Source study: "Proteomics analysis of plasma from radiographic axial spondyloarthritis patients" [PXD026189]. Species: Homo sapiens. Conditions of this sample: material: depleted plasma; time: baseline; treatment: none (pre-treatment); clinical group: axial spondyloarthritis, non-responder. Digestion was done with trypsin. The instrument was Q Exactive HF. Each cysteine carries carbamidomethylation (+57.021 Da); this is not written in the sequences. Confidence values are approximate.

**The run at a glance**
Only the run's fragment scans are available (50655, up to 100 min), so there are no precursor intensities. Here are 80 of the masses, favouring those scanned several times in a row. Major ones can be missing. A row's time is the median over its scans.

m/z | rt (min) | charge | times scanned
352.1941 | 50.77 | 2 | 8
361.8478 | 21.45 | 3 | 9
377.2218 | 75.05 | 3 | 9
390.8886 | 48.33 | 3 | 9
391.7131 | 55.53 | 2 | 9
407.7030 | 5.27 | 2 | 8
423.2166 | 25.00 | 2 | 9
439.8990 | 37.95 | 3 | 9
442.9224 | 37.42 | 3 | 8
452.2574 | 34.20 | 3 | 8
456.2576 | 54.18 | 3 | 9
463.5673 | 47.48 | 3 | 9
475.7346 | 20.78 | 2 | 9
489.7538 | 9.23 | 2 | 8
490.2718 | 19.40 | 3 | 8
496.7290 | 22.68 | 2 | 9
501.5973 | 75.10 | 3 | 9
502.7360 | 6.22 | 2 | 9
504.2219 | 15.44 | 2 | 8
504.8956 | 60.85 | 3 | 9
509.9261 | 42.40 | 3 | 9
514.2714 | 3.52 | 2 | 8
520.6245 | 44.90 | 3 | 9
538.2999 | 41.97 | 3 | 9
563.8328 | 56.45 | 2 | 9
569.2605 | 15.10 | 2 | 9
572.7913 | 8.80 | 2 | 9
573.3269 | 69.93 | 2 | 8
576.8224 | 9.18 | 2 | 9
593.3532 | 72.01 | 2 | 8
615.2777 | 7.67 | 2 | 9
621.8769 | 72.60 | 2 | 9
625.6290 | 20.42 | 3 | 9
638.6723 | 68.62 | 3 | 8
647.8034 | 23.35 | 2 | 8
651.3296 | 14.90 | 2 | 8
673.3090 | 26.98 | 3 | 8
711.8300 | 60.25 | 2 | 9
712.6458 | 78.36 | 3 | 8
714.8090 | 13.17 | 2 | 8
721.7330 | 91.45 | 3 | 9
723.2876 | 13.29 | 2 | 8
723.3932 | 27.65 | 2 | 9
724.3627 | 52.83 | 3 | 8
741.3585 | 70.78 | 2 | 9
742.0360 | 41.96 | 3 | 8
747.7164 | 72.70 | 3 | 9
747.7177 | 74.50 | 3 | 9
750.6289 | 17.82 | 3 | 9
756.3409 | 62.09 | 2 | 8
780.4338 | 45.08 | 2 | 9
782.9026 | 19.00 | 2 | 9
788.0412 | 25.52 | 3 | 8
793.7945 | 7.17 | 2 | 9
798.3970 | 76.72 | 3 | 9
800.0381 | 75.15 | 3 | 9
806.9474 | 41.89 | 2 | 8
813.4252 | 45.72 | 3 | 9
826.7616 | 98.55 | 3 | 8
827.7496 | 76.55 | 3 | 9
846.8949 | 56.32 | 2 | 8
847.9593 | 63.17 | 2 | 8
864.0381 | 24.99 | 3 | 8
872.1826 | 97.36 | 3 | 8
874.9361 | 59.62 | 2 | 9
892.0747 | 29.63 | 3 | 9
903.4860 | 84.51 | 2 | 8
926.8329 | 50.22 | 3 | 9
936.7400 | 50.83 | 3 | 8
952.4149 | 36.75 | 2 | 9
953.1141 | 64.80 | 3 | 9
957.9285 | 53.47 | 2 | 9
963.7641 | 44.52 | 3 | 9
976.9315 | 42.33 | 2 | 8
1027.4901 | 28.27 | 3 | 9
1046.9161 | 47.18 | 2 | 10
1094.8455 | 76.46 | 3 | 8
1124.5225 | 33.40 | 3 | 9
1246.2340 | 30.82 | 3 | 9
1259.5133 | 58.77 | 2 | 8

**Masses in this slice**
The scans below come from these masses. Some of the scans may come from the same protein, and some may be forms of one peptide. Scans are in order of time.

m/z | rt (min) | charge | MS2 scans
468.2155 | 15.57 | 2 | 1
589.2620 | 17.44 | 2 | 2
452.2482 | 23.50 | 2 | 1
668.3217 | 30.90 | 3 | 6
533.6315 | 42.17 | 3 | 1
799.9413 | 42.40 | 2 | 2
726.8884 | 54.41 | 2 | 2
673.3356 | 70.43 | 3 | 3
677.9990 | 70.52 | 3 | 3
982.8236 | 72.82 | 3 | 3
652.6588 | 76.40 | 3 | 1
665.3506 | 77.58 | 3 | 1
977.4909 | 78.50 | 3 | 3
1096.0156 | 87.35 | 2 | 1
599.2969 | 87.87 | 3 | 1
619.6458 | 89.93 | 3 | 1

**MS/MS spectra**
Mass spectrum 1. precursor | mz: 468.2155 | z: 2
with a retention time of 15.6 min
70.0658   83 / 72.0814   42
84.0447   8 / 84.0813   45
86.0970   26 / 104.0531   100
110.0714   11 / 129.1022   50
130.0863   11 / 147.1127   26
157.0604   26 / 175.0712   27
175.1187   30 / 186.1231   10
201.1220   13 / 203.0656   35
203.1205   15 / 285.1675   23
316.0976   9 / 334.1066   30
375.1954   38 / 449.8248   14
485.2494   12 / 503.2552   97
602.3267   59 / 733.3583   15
Ion assignments: 104.0531 = imm. M, 503.2552 = y4, 602.3267 = y5, 72.0814 = imm. V, 375.1954 = y3, 203.0656 = b2, 175.1187 = y1, 334.1066 = b3, 175.0712 = a2, 733.3583 = y6, 485.2494 = y4-H2O, 316.0976 = b3-H2O, 84.0447 = imm. E-H2O
Proposed peptides:
#1 SDMVQAER	confident, 99%
Source protein: Complement C3 (C3, P01024)

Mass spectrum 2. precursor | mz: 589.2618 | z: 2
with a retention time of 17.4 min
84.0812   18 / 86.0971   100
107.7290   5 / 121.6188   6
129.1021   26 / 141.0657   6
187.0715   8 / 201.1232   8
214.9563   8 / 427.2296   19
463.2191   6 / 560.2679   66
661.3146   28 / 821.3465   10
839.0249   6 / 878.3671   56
Ion assignments: 86.0971 = imm. L/I, 560.2679 = y6, 878.3671 = y9, 661.3146 = y7, 427.2296 = int PGSGK, 84.0812 = imm. K-NH3, 821.3465 = y8, 187.0715 = b2, 463.2191 = y5
Proposed peptides:
#1 ADIGCTPGSGKD	confident, 99%
Source protein: Complement C3 (C3, P01024)

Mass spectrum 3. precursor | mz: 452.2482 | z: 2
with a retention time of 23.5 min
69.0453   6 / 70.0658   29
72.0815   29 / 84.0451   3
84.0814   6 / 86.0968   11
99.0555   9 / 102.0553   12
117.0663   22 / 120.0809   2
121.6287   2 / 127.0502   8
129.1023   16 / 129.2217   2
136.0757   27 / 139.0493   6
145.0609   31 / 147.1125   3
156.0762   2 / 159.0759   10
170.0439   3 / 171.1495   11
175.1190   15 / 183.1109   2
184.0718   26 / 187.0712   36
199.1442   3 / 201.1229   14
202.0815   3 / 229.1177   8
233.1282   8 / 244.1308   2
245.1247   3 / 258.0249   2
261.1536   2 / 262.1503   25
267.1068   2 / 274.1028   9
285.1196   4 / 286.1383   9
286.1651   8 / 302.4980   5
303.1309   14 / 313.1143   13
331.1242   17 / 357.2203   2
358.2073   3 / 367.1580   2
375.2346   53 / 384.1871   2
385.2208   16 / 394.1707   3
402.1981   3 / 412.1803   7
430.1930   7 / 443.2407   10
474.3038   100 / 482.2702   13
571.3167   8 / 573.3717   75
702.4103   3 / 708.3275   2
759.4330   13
Ion assignments: 474.3038 = y4, 573.3717 = y5, 375.2346 = y3, 187.0712 = int GE, 145.0609 = b2, 72.0815 = imm. V, 184.0718 = b3-H2O, 262.1503 = y2, 117.0663 = a2, 331.1242 = b4, 175.1190 = y1, 201.1229 = int LS, 303.1309 = a4, 759.4330 = y7, 313.1143 = b4-H2O, 102.0553 = imm. E, 86.0968 = imm. L/I, 171.1495 = int VV-CO, 443.2407 = precursor-H2O^2, 159.0759 = int GE-CO, 286.1383 = int GEV, 274.1028 = int SGE, 229.1177 = int EV, 127.0502 = b2-H2O, 430.1930 = b5, 412.1803 = b5-H2O, 245.1247 = y2-NH3, 702.4103 = y6, 199.1442 = int VV, 402.1981 = a5, 358.2073 = y3-NH3, 202.0815 = b3, 84.0451 = imm. E-H2O, 357.2203 = y3-H2O, 183.1109 = int LS-H2O
Proposed peptides:
#1 GSGEVVLSR	confident, 99%
Source protein: Complement C3 (C3, P01024)

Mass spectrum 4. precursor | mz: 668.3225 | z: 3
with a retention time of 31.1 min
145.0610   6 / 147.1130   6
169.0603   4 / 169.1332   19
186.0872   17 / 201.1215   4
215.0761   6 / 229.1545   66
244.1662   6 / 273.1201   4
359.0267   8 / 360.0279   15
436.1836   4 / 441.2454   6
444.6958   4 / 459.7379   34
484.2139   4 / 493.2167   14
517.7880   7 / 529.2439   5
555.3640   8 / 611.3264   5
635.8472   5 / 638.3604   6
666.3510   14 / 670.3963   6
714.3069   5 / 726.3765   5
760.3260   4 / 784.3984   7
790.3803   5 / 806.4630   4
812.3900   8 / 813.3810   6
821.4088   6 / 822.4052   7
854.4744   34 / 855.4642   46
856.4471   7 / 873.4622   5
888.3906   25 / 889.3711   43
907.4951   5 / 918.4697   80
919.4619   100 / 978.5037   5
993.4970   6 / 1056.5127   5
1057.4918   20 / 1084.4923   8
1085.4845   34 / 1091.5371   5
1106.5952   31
Ion assignments: 918.4697 = y8, 889.3711 = b8, 854.4744 = y8-CH4SO, 1085.4845 = b10, 459.7379 = y8^2, 1057.4918 = a10, 822.4052 = y14^2, 821.4088 = y7, 147.1130 = y1, 145.0610 = b2, 760.3260 = b7, 273.1201 = b3, 436.1836 = b8-H2O^2
Proposed peptides:
#1 SGQSEDRQ[Deamidated]PVPGQQM[Oxidation]TLK	tentative, 40%
Source protein: Complement C3 (C3, P01024), if the peptide is right

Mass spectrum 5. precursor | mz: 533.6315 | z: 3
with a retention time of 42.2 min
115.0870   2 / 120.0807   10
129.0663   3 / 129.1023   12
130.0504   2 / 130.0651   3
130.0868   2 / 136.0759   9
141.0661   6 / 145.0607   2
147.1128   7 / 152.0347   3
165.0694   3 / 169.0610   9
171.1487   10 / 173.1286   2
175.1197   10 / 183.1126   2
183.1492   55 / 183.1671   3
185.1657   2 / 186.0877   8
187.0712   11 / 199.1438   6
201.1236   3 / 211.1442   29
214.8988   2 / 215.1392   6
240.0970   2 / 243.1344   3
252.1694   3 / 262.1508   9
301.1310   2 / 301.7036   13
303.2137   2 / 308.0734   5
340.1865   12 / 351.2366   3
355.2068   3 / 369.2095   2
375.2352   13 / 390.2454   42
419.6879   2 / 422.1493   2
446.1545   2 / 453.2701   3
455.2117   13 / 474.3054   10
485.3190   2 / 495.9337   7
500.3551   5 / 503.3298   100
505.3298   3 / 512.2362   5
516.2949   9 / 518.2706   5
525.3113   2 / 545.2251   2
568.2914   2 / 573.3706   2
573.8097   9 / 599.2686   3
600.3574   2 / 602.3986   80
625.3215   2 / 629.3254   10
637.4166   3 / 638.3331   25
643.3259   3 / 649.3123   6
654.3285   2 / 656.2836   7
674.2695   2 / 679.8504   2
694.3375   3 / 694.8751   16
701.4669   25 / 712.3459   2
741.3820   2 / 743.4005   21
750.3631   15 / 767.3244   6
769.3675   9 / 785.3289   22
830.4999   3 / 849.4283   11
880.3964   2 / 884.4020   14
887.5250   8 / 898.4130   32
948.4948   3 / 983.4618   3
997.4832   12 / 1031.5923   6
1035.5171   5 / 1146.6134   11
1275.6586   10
Ion assignments: 503.3298 = y4, 602.3986 = y5, 183.1492 = a2, 390.2454 = y3, 898.4130 = b9, 211.1442 = b2, 638.3331 = y12^2, 701.4669 = y6, 743.4005 = y14^2, 694.8751 = y13^2, 301.7036 = y5^2, 455.2117 = int PIED, 340.1865 = int PIE, 129.1023 = y1-H2O, 997.4832 = b10, 1146.6134 = y11, 187.0712 = int GE, 1275.6586 = y12, 629.3254 = y12-H2O^2, 171.1487 = int VV-CO, 169.0610 = int GE-H2O, 769.3675 = b8, 516.2949 = y10^2, 573.8097 = y11^2, 887.5250 = y8, 147.1128 = y1, 495.9337 = y14^3, 215.1392 = int IE-CO, 1031.5923 = y10, 199.1438 = int VV, 512.2362 = int PIEDG, 252.1694 = y4^2, 453.2701 = b4, 694.3375 = b7-H2O, 351.2366 = y6^2, 830.4999 = y7, 243.1344 = int IE, 599.2686 = int PIEDGS, 201.1236 = int LS, 880.3964 = b9-H2O, 145.0607 = int GS, 625.3215 = b6, 173.1286 = int LS-CO, 712.3459 = b7, 130.0868 = y1-NH3, 568.2914 = b5, 741.3820 = a8, 303.2137 = y2, 485.3190 = y4-H2O, 183.1126 = int LS-H2O
Proposed peptides:
#1 IPIEDGSGEVVLSRK	confident, 99%
Source protein: Complement C3 (C3, P01024)

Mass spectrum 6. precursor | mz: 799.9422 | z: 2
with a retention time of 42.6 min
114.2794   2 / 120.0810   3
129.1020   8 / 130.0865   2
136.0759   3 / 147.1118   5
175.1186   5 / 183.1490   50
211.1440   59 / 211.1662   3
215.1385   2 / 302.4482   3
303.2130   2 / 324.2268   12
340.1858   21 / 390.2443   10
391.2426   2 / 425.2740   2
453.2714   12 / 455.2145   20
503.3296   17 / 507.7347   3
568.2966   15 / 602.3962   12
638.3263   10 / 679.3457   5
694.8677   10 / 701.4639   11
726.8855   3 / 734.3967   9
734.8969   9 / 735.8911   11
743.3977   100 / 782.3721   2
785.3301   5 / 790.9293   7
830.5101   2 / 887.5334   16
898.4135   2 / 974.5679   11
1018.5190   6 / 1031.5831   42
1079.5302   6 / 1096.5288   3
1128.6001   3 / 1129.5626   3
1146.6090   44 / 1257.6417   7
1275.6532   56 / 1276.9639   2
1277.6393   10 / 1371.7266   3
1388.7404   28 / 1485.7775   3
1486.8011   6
The same neutral mass as scan 5, in a different charge state and at about the same time. Shared peaks include that scan's y7, y8, y10, y11, y12, y12^2, y13^2 and y14^2.
Ion assignments: 743.3977 = y14^2, 211.1440 = b2, 1275.6532 = y12, 183.1490 = a2, 1146.6090 = y11, 1031.5831 = y10, 1388.7404 = y13, 340.1858 = int PIE, 455.2145 = int PIED, 503.3296 = y4, 887.5334 = y8, 568.2966 = b5, 453.2714 = b4, 602.3962 = y5, 324.2268 = b3, 974.5679 = y9, 701.4639 = y6, 390.2443 = y3, 694.8677 = y13^2, 638.3263 = y12^2, 734.8969 = y14-H2O^2+i, 734.3967 = y14-H2O^2, 129.1020 = y1-H2O, 790.9293 = precursor-H2O^2, 1257.6417 = y12-H2O, 147.1118 = y1, 1128.6001 = y11-H2O, 726.8855 = b14^2, 1485.7775 = y14, 1371.7266 = y13-NH3, 898.4135 = b9, 303.2130 = y2, 830.5101 = y7, 425.2740 = a4, 130.0865 = y1-NH3
Proposed peptides:
#1 IPIEDGSGEVVLSRK	confident, 99%
Source protein: Complement C3 (C3, P01024)

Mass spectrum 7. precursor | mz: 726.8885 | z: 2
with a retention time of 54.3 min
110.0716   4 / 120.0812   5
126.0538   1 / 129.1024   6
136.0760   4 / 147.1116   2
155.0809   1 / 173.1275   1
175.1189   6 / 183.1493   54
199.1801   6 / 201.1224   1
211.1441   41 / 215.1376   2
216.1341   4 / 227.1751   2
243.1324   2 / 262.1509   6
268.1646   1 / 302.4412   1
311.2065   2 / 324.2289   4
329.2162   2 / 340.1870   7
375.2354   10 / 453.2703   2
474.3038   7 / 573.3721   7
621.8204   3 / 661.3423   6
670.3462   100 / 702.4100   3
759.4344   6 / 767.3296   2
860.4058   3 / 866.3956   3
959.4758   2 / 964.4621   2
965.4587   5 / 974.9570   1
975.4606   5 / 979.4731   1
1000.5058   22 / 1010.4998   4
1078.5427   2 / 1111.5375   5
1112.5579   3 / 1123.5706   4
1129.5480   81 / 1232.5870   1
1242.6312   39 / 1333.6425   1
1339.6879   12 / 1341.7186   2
Relative to scan 6, the neutral mass is about 146.11 Da lighter. Shared peaks include scan 6's b2, b3 and b4. Shifted by that mass, divided by the ion's charge: scan 6's y11 to 1000.5058 (y10 here), y12 to 1129.5480 (y11 here), y13 to 1242.6312 (y12 here), y13^2 to 621.8204 (y12^2 here), y14 to 1339.6879 (y13 here).
Ion assignments: 670.3462 = y13^2, 1129.5480 = y11, 183.1493 = a2, 211.1441 = b2, 1242.6312 = y12, 1000.5058 = y10, 1339.6879 = y13, 375.2354 = y3, 474.3038 = y4, 340.1870 = int PIE, 573.3721 = y5, 262.1509 = y2, 175.1189 = y1, 759.4344 = y7, 661.3423 = y13-H2O^2, 1111.5375 = y11-H2O, 324.2289 = b3, 621.8204 = y12^2, 702.4100 = y6, 453.2703 = b4, 243.1324 = int IE, 215.1376 = int IE-CO, 1078.5427 = b11, 201.1224 = int LS, 979.4731 = b10, 173.1275 = int LS-CO
Proposed peptides:
#1 IPIED[Dehydrated]GSGEVVLSR	tentative, 50%
#2 IPIEDGS[Dehydrated]GEVVLSR	tentative, 40%
Localization is not certain.
Source protein: Complement C3 (C3, P01024)

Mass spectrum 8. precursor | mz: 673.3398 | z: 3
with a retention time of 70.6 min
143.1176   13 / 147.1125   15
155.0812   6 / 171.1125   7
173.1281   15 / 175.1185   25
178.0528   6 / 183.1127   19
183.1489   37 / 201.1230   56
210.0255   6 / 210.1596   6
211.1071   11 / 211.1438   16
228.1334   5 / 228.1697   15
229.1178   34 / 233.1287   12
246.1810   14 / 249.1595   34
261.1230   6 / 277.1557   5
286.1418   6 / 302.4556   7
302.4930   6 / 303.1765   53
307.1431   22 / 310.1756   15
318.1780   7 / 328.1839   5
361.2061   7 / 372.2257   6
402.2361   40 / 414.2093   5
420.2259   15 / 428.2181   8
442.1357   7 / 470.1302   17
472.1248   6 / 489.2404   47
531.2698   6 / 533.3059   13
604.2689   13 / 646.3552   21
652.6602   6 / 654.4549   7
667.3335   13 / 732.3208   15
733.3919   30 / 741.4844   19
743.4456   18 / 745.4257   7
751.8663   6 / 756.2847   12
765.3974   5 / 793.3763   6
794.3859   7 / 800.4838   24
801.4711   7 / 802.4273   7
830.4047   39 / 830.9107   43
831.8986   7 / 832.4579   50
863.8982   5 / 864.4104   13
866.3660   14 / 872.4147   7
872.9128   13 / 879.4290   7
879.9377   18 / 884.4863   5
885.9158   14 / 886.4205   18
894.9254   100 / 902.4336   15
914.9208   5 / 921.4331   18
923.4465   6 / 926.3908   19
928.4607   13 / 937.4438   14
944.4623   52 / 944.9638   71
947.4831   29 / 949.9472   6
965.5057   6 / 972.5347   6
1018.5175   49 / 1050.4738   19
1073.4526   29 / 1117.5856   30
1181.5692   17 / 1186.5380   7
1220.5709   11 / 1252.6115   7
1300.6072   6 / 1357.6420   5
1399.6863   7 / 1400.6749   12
Ion assignments: 303.1765 = y2, 832.4579 = b8, 489.2404 = y4, 733.3919 = b7, 1073.4526 = y9, 175.1185 = y1, 926.3908 = y8, 211.1438 = b2-NH3, 228.1697 = b2, 667.3335 = precursor-H2O^3, 756.2847 = y6, 1186.5380 = y10, 210.1596 = b2-H2O, 414.2093 = y3-H2O
Proposed peptides:
#1 KVEGTAFVIFGIQDGEQR + an aluminium ion in place of three protons (+23.958 Da) (site open)	fairly confident, 90%
Source protein: Complement C3 (C3, P01024)

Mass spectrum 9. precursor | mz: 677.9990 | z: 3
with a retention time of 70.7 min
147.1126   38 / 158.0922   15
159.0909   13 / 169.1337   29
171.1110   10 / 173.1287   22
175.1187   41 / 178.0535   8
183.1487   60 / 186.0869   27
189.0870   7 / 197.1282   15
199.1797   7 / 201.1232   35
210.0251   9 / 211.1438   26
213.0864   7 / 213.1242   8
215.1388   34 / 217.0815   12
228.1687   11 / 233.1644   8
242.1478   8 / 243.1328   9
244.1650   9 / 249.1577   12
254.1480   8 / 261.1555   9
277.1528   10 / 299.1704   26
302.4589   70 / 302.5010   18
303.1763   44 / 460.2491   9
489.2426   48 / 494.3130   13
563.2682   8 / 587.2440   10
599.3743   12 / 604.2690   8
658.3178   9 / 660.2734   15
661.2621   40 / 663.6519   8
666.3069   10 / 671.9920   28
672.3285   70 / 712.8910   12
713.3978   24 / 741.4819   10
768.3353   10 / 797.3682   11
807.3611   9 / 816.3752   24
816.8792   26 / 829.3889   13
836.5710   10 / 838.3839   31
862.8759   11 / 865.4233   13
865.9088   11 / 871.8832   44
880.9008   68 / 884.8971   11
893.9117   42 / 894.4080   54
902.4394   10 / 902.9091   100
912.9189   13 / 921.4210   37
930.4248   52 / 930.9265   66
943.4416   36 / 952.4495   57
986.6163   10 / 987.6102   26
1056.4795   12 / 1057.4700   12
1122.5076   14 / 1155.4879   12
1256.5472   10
Ion assignments: 902.9091 = y16^2, 672.3285 = precursor-NH3^3, 952.4495 = y17^2, 894.4080 = y16-NH3^2, 489.2426 = y4, 303.1763 = y2, 893.9117 = y16-H2O^2, 175.1187 = y1, 943.4416 = y17-H2O^2, 671.9920 = precursor-H2O^3, 299.1704 = int GIQ, 211.1438 = b2-NH3, 158.0922 = y1-NH3, 865.4233 = b16^2, 228.1687 = b2, 587.2440 = y5-NH3, 902.4394 = y8, 604.2690 = y5
Proposed peptides:
#1 KVEGTAFVIFGIQDGEQR plus a calcium ion in place of two protons (+37.947 Da), site not determined	doubtful, 30%
Source protein: Complement C3 (C3, P01024), if the peptide is right

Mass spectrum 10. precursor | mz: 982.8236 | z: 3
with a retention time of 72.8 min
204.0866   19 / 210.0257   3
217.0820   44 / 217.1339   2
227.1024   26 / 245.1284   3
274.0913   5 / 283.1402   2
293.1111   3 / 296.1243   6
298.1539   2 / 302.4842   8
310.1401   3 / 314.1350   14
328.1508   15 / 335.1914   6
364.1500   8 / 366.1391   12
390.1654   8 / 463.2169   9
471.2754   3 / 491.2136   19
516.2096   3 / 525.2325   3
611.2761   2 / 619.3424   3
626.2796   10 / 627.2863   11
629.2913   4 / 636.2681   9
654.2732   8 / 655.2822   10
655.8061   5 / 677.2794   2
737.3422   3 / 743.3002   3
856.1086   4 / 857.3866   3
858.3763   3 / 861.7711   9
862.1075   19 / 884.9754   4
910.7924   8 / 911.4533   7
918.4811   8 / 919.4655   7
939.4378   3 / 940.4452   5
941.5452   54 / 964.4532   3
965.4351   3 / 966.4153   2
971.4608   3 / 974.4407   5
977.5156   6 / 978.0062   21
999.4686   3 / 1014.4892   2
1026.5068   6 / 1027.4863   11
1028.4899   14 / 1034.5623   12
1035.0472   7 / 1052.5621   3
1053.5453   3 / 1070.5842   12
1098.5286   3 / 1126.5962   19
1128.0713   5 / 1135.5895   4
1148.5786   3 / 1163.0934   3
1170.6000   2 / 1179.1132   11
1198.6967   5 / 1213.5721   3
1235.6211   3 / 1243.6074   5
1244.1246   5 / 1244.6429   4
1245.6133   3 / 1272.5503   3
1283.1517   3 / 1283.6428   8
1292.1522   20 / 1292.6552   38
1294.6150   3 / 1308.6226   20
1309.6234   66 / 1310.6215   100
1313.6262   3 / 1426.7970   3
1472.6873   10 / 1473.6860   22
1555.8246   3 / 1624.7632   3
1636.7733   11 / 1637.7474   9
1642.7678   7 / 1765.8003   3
Ion assignments: 941.5452 = y9, 217.0820 = b2, 1292.6552 = y22^2+i, 978.0062 = y17^2, 1292.1522 = y22^2, 1126.5962 = y19-H2O^2, 862.1075 = y22^3+i, 314.1350 = int PES, 1070.5842 = y10, 1034.5623 = y18^2, 1179.1132 = y20^2, 861.7711 = y22^3, 364.1500 = b3, 1283.6428 = y22-NH3^2, 910.7924 = y23^3, 335.1914 = y3, 296.1243 = int PES-H2O, 974.4407 = b8-H2O, 1243.6074 = y21^2, 1198.6967 = y11, 884.9754 = y16^2, 1135.5895 = y19^2, 629.2913 = int PESW[Oxidation]L, 516.2096 = int PESW[Oxidation], 471.2754 = y9^2, 1426.7970 = y13, 1555.8246 = y14, 1283.1517 = y22-H2O^2, 619.3424 = y6, 1052.5621 = y10-H2O, 1053.5453 = y10-NH3, 1170.6000 = y20-NH3^2, 677.2794 = b6
Proposed peptides:
#1 SEFPESW[Oxidation]LWNVEDLKEPPKNGISTK	fairly confident, 90%
Source protein: Complement C3 (C3, P01024)

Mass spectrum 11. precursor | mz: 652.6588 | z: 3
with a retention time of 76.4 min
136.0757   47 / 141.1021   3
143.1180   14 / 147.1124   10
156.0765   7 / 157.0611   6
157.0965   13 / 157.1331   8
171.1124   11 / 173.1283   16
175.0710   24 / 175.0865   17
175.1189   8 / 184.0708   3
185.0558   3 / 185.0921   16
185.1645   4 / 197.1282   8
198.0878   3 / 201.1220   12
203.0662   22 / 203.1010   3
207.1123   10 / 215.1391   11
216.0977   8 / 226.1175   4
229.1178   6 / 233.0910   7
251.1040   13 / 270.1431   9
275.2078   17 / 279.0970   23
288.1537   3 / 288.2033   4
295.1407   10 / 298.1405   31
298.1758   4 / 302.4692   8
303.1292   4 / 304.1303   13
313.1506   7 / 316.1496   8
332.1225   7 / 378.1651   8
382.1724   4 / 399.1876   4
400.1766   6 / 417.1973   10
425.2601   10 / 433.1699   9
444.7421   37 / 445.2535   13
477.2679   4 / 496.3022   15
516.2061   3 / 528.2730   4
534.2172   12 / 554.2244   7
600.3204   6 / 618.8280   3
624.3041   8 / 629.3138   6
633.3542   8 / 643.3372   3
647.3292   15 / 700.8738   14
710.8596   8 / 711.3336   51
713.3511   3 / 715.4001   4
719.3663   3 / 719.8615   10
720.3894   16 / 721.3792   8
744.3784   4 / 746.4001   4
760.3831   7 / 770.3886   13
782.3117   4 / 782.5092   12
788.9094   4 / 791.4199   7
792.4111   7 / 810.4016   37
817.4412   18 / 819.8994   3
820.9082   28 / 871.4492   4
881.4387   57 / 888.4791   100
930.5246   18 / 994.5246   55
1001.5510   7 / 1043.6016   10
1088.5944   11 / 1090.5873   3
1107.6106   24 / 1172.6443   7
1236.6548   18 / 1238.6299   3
Ion assignments: 881.4387 = y8, 994.5246 = y9, 711.3336 = y6, 810.4016 = y7, 298.1405 = b3-H2O, 820.9082 = y14^2, 1107.6106 = y10, 175.0710 = a2, 203.0662 = b2, 1236.6548 = y11, 817.4412 = y8-CH4SO, 930.5246 = y9-CH4SO, 275.2078 = y2, 770.3886 = y13^2, 534.2172 = int TTW[Oxidation]E, 147.1124 = y1, 1043.6016 = y10-CH4SO, 719.8615 = y12^2, 417.1973 = b4, 433.1699 = int TW[Oxidation]E, 624.3041 = y5, 316.1496 = b3, 710.8596 = y12-H2O^2, 1172.6443 = y11-CH4SO, 788.9094 = y14-CH4SO^2, 746.4001 = y7-CH4SO, 399.1876 = b4-H2O, 477.2679 = y4, 1090.5873 = y10-NH3, 288.1537 = a3, 185.0558 = b2-H2O, 618.8280 = y11^2
Proposed peptides:
#1 DSITTW[Oxidation]EILAVSM[Oxidation]SDKK	fairly confident, 90%
Source protein: Complement C3 (C3, P01024)

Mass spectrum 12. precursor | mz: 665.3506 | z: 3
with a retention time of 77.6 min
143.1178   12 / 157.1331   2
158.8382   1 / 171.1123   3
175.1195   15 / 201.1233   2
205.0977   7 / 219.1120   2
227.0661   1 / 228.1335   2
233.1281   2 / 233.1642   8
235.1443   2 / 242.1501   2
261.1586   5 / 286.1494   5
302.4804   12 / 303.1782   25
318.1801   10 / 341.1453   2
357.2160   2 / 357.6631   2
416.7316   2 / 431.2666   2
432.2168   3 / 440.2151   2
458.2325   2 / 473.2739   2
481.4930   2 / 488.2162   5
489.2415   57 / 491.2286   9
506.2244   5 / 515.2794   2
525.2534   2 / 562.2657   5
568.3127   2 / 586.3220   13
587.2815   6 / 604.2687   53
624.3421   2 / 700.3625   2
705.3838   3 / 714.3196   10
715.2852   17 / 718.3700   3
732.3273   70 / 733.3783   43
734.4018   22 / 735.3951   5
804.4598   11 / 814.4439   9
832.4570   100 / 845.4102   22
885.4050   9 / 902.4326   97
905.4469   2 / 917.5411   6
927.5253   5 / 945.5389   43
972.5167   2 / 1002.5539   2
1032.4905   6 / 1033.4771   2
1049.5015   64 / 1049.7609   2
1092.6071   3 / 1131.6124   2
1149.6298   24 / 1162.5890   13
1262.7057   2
Compared with scan 8, the neutral mass is about 23.97 Da lighter. Recurring here: that scan's b8, y1, y2 and y4. Shifted by that mass: that scan's y6 to 732.3273, y8 to 902.4326, y9 to 1049.5015, y10 to 1162.5890.
Ion assignments: 832.4570 = b8, 902.4326 = y8, 732.3273 = y6, 1049.5015 = y9, 489.2415 = y4, 604.2687 = y5, 945.5389 = b9, 303.1782 = y2, 1149.6298 = b11, 845.4102 = y7, 175.1195 = y1, 586.3220 = b6, 1162.5890 = y10, 143.1178 = int GI-CO, 804.4598 = a8, 318.1801 = int AFV, 714.3196 = y6-H2O, 814.4439 = b8-H2O, 885.4050 = y8-NH3, 233.1642 = int IF-CO, 205.0977 = int FG, 917.5411 = a9, 927.5253 = b9-H2O, 261.1586 = int IF, 286.1494 = y2-NH3, 1092.6071 = b10, 171.1123 = int GI, 432.2168 = y3, 1262.7057 = b12, 242.1501 = int IQ, 416.7316 = b8^2, 568.3127 = b6-H2O, 1131.6124 = b11-H2O, 473.2739 = b9^2, 357.6631 = y6-H2O^2, 219.1120 = int AF, 525.2534 = y9^2, 515.2794 = b5, 357.2160 = b3, 431.2666 = int AFVI
Proposed peptides:
#1 KVEGTAFVIFGIQDGEQR	confident, 99%
Source protein: Complement C3 (C3, P01024)

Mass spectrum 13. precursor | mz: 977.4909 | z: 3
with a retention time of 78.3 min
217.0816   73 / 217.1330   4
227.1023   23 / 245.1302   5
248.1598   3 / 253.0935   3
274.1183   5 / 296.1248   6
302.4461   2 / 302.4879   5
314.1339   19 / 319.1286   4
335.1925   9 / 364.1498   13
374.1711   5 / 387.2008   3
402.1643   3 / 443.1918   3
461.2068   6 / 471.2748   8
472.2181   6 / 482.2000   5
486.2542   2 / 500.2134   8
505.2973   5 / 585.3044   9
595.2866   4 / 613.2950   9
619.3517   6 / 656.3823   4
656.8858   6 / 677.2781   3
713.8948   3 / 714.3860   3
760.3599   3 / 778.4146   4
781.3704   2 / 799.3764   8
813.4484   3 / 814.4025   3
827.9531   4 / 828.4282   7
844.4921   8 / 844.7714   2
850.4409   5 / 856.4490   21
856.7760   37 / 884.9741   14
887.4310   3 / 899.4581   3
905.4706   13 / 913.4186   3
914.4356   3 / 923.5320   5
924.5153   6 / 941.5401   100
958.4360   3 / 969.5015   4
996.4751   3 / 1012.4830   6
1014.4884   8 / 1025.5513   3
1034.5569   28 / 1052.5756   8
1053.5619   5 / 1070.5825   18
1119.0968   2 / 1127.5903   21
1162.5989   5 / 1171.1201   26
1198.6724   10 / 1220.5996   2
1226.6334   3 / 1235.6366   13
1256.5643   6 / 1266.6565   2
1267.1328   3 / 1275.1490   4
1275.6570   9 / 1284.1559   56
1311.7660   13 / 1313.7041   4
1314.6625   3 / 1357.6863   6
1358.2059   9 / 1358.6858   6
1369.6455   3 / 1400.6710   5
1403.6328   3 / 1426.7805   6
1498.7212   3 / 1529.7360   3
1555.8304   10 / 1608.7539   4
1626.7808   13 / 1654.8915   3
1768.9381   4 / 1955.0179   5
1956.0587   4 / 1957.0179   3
Compared with scan 10, this peptide measures about 16.00 Da lighter. Shared peaks include scan 10's y9, y9^2, y10, y11, y13, y14, y16^2 and y18^2. Moved by the same mass, divided by the ion's charge: that scan's y19^2 to 1127.5903, y20^2 to 1171.1201, y22^2 to 1284.1559, y23^3 to 905.4706.
Ion assignments: 941.5401 = y9, 217.0816 = b2, 1284.1559 = y22^2, 1034.5569 = y18^2, 1171.1201 = y20^2, 227.1023 = int PE, 1127.5903 = y19^2, 314.1339 = int PES, 1070.5825 = y10, 884.9741 = y16^2, 1311.7660 = y12, 905.4706 = y23^3, 364.1498 = b3, 1235.6366 = y21^2, 1198.6724 = y11, 1555.8304 = y14, 613.2950 = int PESWL, 335.1925 = y3, 1275.6570 = y22-NH3^2, 500.2134 = int PESW, 799.3764 = int PESWLW, 844.4921 = y8, 1052.5756 = y10-H2O, 471.2748 = y9^2, 1426.7805 = y13, 1357.6863 = y23^2, 296.1248 = int PES-H2O, 924.5153 = y9-NH3, 461.2068 = b4, 374.1711 = int EFP, 1053.5619 = y10-NH3, 505.2973 = y5, 1162.5989 = y20-NH3^2, 923.5320 = y9-H2O, 1955.0179 = y17, 245.1302 = int FP, 274.1183 = int SW, 1768.9381 = y16, 969.5015 = y17-NH3^2, 827.9531 = y15^2, 217.1330 = int FP-CO, 778.4146 = y14^2, 1275.1490 = y22-H2O^2, 656.3823 = y12^2, 387.2008 = int SWL, 1654.8915 = y15, 958.4360 = b8-H2O, 1226.6334 = y21-H2O^2, 713.8948 = y13^2, 677.2781 = b6, 248.1598 = y2, 1025.5513 = y18-H2O^2, 443.1918 = b4-H2O, 1119.0968 = y19-NH3^2, 486.2542 = int EDLK
Proposed peptides:
#1 SEFPESWLWNVEDLKEPPKNGISTK	confident, 99%
Source protein: Complement C3 (C3, P01024)

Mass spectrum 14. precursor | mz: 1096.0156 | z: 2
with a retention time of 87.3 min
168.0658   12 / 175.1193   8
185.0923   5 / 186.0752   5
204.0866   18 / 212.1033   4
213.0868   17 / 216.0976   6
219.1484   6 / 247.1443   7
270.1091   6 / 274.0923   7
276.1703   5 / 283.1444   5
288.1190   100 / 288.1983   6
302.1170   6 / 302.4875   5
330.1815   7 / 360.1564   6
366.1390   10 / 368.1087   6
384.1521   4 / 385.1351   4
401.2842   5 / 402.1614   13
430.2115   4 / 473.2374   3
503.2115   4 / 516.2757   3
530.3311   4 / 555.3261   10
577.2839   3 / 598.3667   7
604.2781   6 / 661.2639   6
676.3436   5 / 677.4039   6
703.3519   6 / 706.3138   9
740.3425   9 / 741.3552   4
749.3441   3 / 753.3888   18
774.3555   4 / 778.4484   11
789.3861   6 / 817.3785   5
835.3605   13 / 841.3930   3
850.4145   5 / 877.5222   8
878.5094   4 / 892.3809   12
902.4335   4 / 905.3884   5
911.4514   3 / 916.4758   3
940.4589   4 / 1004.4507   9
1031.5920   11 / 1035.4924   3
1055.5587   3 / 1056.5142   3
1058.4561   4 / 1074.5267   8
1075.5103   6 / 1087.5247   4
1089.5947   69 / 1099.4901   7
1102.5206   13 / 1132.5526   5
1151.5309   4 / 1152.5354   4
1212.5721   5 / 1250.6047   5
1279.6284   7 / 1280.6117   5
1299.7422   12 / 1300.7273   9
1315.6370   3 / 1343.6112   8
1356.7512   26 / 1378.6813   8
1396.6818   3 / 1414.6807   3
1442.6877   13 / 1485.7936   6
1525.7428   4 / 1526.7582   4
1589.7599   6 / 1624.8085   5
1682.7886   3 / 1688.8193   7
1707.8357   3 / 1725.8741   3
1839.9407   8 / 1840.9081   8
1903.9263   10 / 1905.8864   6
Ion assignments: 288.1190 = y3, 402.1614 = y4, 1442.6877 = b12, 1903.9263 = b16, 740.3425 = b6, 1074.5267 = y10-H2O, 1378.6813 = b12-CH4SO, 1343.6112 = b11, 1099.4901 = b9, 1688.8193 = b14, 360.1564 = int PFD, 661.2639 = int PGM[Oxidation]PFD, 1075.5103 = y10-NH3, 1589.7599 = b13, 703.3519 = int PFDLMV, 302.1170 = int PGM[Oxidation], 270.1091 = y3-H2O, 604.2781 = int PFDLM, 283.1444 = a2, 1212.5721 = b10, 676.3436 = b6-CH4SO, 1526.7582 = b13-CH4SO+i, 384.1521 = y4-H2O, 385.1351 = y4-NH3, 1525.7428 = b13-CH4SO, 430.2115 = int KPGM[Oxidation], 503.2115 = y5, 749.3441 = y7, 473.2374 = int PFDL, 1725.8741 = b15-CH4SO, 1035.4924 = b9-CH4SO, 1414.6807 = a12
Proposed peptides:
#1 YFKPGM[Oxidation]PFDLMVFVTNPDG	leaning, 75%
#2 YFKP[Oxidation]GMPFDLMVFVTNPDG	doubtful, 25%
Localization is not certain.
Source protein: Complement C3 (C3, P01024)

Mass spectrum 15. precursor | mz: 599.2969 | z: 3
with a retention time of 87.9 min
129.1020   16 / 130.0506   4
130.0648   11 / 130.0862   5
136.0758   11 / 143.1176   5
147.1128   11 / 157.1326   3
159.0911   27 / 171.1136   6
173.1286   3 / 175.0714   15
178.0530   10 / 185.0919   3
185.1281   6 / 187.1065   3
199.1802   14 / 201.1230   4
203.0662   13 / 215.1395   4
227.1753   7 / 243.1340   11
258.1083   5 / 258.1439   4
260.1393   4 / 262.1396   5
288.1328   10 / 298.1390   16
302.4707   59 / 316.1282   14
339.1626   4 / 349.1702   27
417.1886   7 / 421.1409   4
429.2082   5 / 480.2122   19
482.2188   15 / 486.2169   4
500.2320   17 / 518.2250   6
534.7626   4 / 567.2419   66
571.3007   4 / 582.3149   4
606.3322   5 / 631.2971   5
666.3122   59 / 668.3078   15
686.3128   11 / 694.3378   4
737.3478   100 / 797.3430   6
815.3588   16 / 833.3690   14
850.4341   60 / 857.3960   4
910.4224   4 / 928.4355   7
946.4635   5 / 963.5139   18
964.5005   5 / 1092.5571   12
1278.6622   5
Ion assignments: 737.3478 = y7, 567.2419 = y5, 850.4341 = y8, 666.3122 = y6, 349.1702 = y3, 159.0911 = imm. W, 480.2122 = y4, 963.5139 = y9, 500.2320 = b5-H2O, 129.1020 = y1-H2O, 298.1390 = b3-H2O, 815.3588 = b7-H2O, 175.0714 = a2, 833.3690 = b7, 199.1802 = int IL-CO, 316.1282 = int WE, 203.0662 = b2, 1092.5571 = y10, 147.1128 = y1, 686.3128 = b6-H2O, 243.1340 = int EI, 288.1328 = int TW, 227.1753 = int IL, 928.4355 = b8-H2O, 171.1136 = int AV, 518.2250 = int TTWE, 185.1281 = int LA, 262.1396 = y2, 143.1176 = int AV-CO, 130.0862 = y1-NH3, 946.4635 = b8, 215.1395 = int IT, 260.1393 = int TW-CO, 201.1230 = int SI, 258.1439 = int AVS, 421.1409 = int SMSD, 173.1286 = int SI-CO, 187.1065 = int VS, 157.1326 = int LA-CO
Proposed peptides:
#1 DSITTWEILAVSMSDK	confident, 99%
Source protein: Complement C3 (C3, P01024)

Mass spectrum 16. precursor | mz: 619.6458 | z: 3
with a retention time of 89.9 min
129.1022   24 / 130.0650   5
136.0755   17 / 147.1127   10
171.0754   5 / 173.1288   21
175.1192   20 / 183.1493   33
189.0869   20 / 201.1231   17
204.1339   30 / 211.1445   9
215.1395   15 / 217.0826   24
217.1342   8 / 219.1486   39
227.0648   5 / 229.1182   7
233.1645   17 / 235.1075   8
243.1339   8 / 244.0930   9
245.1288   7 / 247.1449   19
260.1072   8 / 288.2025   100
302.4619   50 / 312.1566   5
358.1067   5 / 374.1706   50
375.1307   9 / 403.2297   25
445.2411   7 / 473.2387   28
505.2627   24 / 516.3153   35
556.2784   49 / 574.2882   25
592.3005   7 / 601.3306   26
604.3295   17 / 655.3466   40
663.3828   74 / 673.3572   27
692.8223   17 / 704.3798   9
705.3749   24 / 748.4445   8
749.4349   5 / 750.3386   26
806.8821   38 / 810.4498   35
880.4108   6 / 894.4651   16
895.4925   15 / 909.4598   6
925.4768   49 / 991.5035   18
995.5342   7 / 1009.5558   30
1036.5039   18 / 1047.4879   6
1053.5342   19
Ion assignments: 288.2025 = y2, 663.3828 = y5, 374.1706 = b3, 925.4768 = y7, 556.2784 = b5-H2O, 655.3466 = b6-H2O, 516.3153 = y4, 810.4498 = y6, 473.2387 = b4, 673.3572 = b6, 574.2882 = b5, 403.2297 = y3, 173.1288 = int VT-CO, 175.1192 = y1, 1053.5342 = y8, 1036.5039 = y8-NH3, 201.1231 = int VT, 244.0930 = int QD, 375.1307 = int MQD, 260.1072 = int MQ, 217.1342 = a2, 445.2411 = a4, 245.1288 = b2, 229.1182 = int EV, 1047.4879 = b9
Proposed peptides:
#1 PFEVTVMQDFFIDLR	confident, 99%
Source protein: Complement C3 (C3, P01024)

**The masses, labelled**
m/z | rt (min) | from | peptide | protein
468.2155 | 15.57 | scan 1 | SDMVQAER | C3
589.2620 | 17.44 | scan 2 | ADIGCTPGSGKD | C3
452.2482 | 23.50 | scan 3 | GSGEVVLSR | C3
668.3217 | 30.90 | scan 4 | SGQSEDRQ[Deamidated]PVPGQQM[Oxidation]TLK (only a guess) | C3, if the peptide is right
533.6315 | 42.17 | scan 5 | IPIEDGSGEVVLSRK | C3
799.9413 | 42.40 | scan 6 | IPIEDGSGEVVLSRK | C3
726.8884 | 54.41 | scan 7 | IPIED[Dehydrated]GSGEVVLSR (site uncertain) | C3
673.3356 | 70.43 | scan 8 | KVEGTAFVIFGIQDGEQR + an aluminium ion in place of three protons (+23.958 Da) (site open) | C3
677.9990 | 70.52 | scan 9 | KVEGTAFVIFGIQDGEQR and a calcium ion in place of two protons (+37.947 Da), position not fixed by the fragments (only a guess) | C3, if the peptide is right
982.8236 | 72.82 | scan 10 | SEFPESW[Oxidation]LWNVEDLKEPPKNGISTK | C3
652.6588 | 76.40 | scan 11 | DSITTW[Oxidation]EILAVSM[Oxidation]SDKK | C3
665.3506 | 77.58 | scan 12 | KVEGTAFVIFGIQDGEQR | C3
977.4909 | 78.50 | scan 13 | SEFPESWLWNVEDLKEPPKNGISTK | C3
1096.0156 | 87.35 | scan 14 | YFKPGM[Oxidation]PFDLMVFVTNPDG (site uncertain) | C3
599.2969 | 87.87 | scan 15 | DSITTWEILAVSMSDK | C3
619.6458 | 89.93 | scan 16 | PFEVTVMQDFFIDLR | C3

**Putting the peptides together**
- Scans 1, 2, 3, 5, 6, 7, 8, 10, 11, 12, 13, 14, 15 and 16: 11 peptides of Complement C3 (C3, P01024). These scans cover residues 264-281, 291-305, 336-343, 363-381, 623-634, 765-789, 797-813 and 820-834 of its 1663 residues. Scans 4 and 9 may belong here too.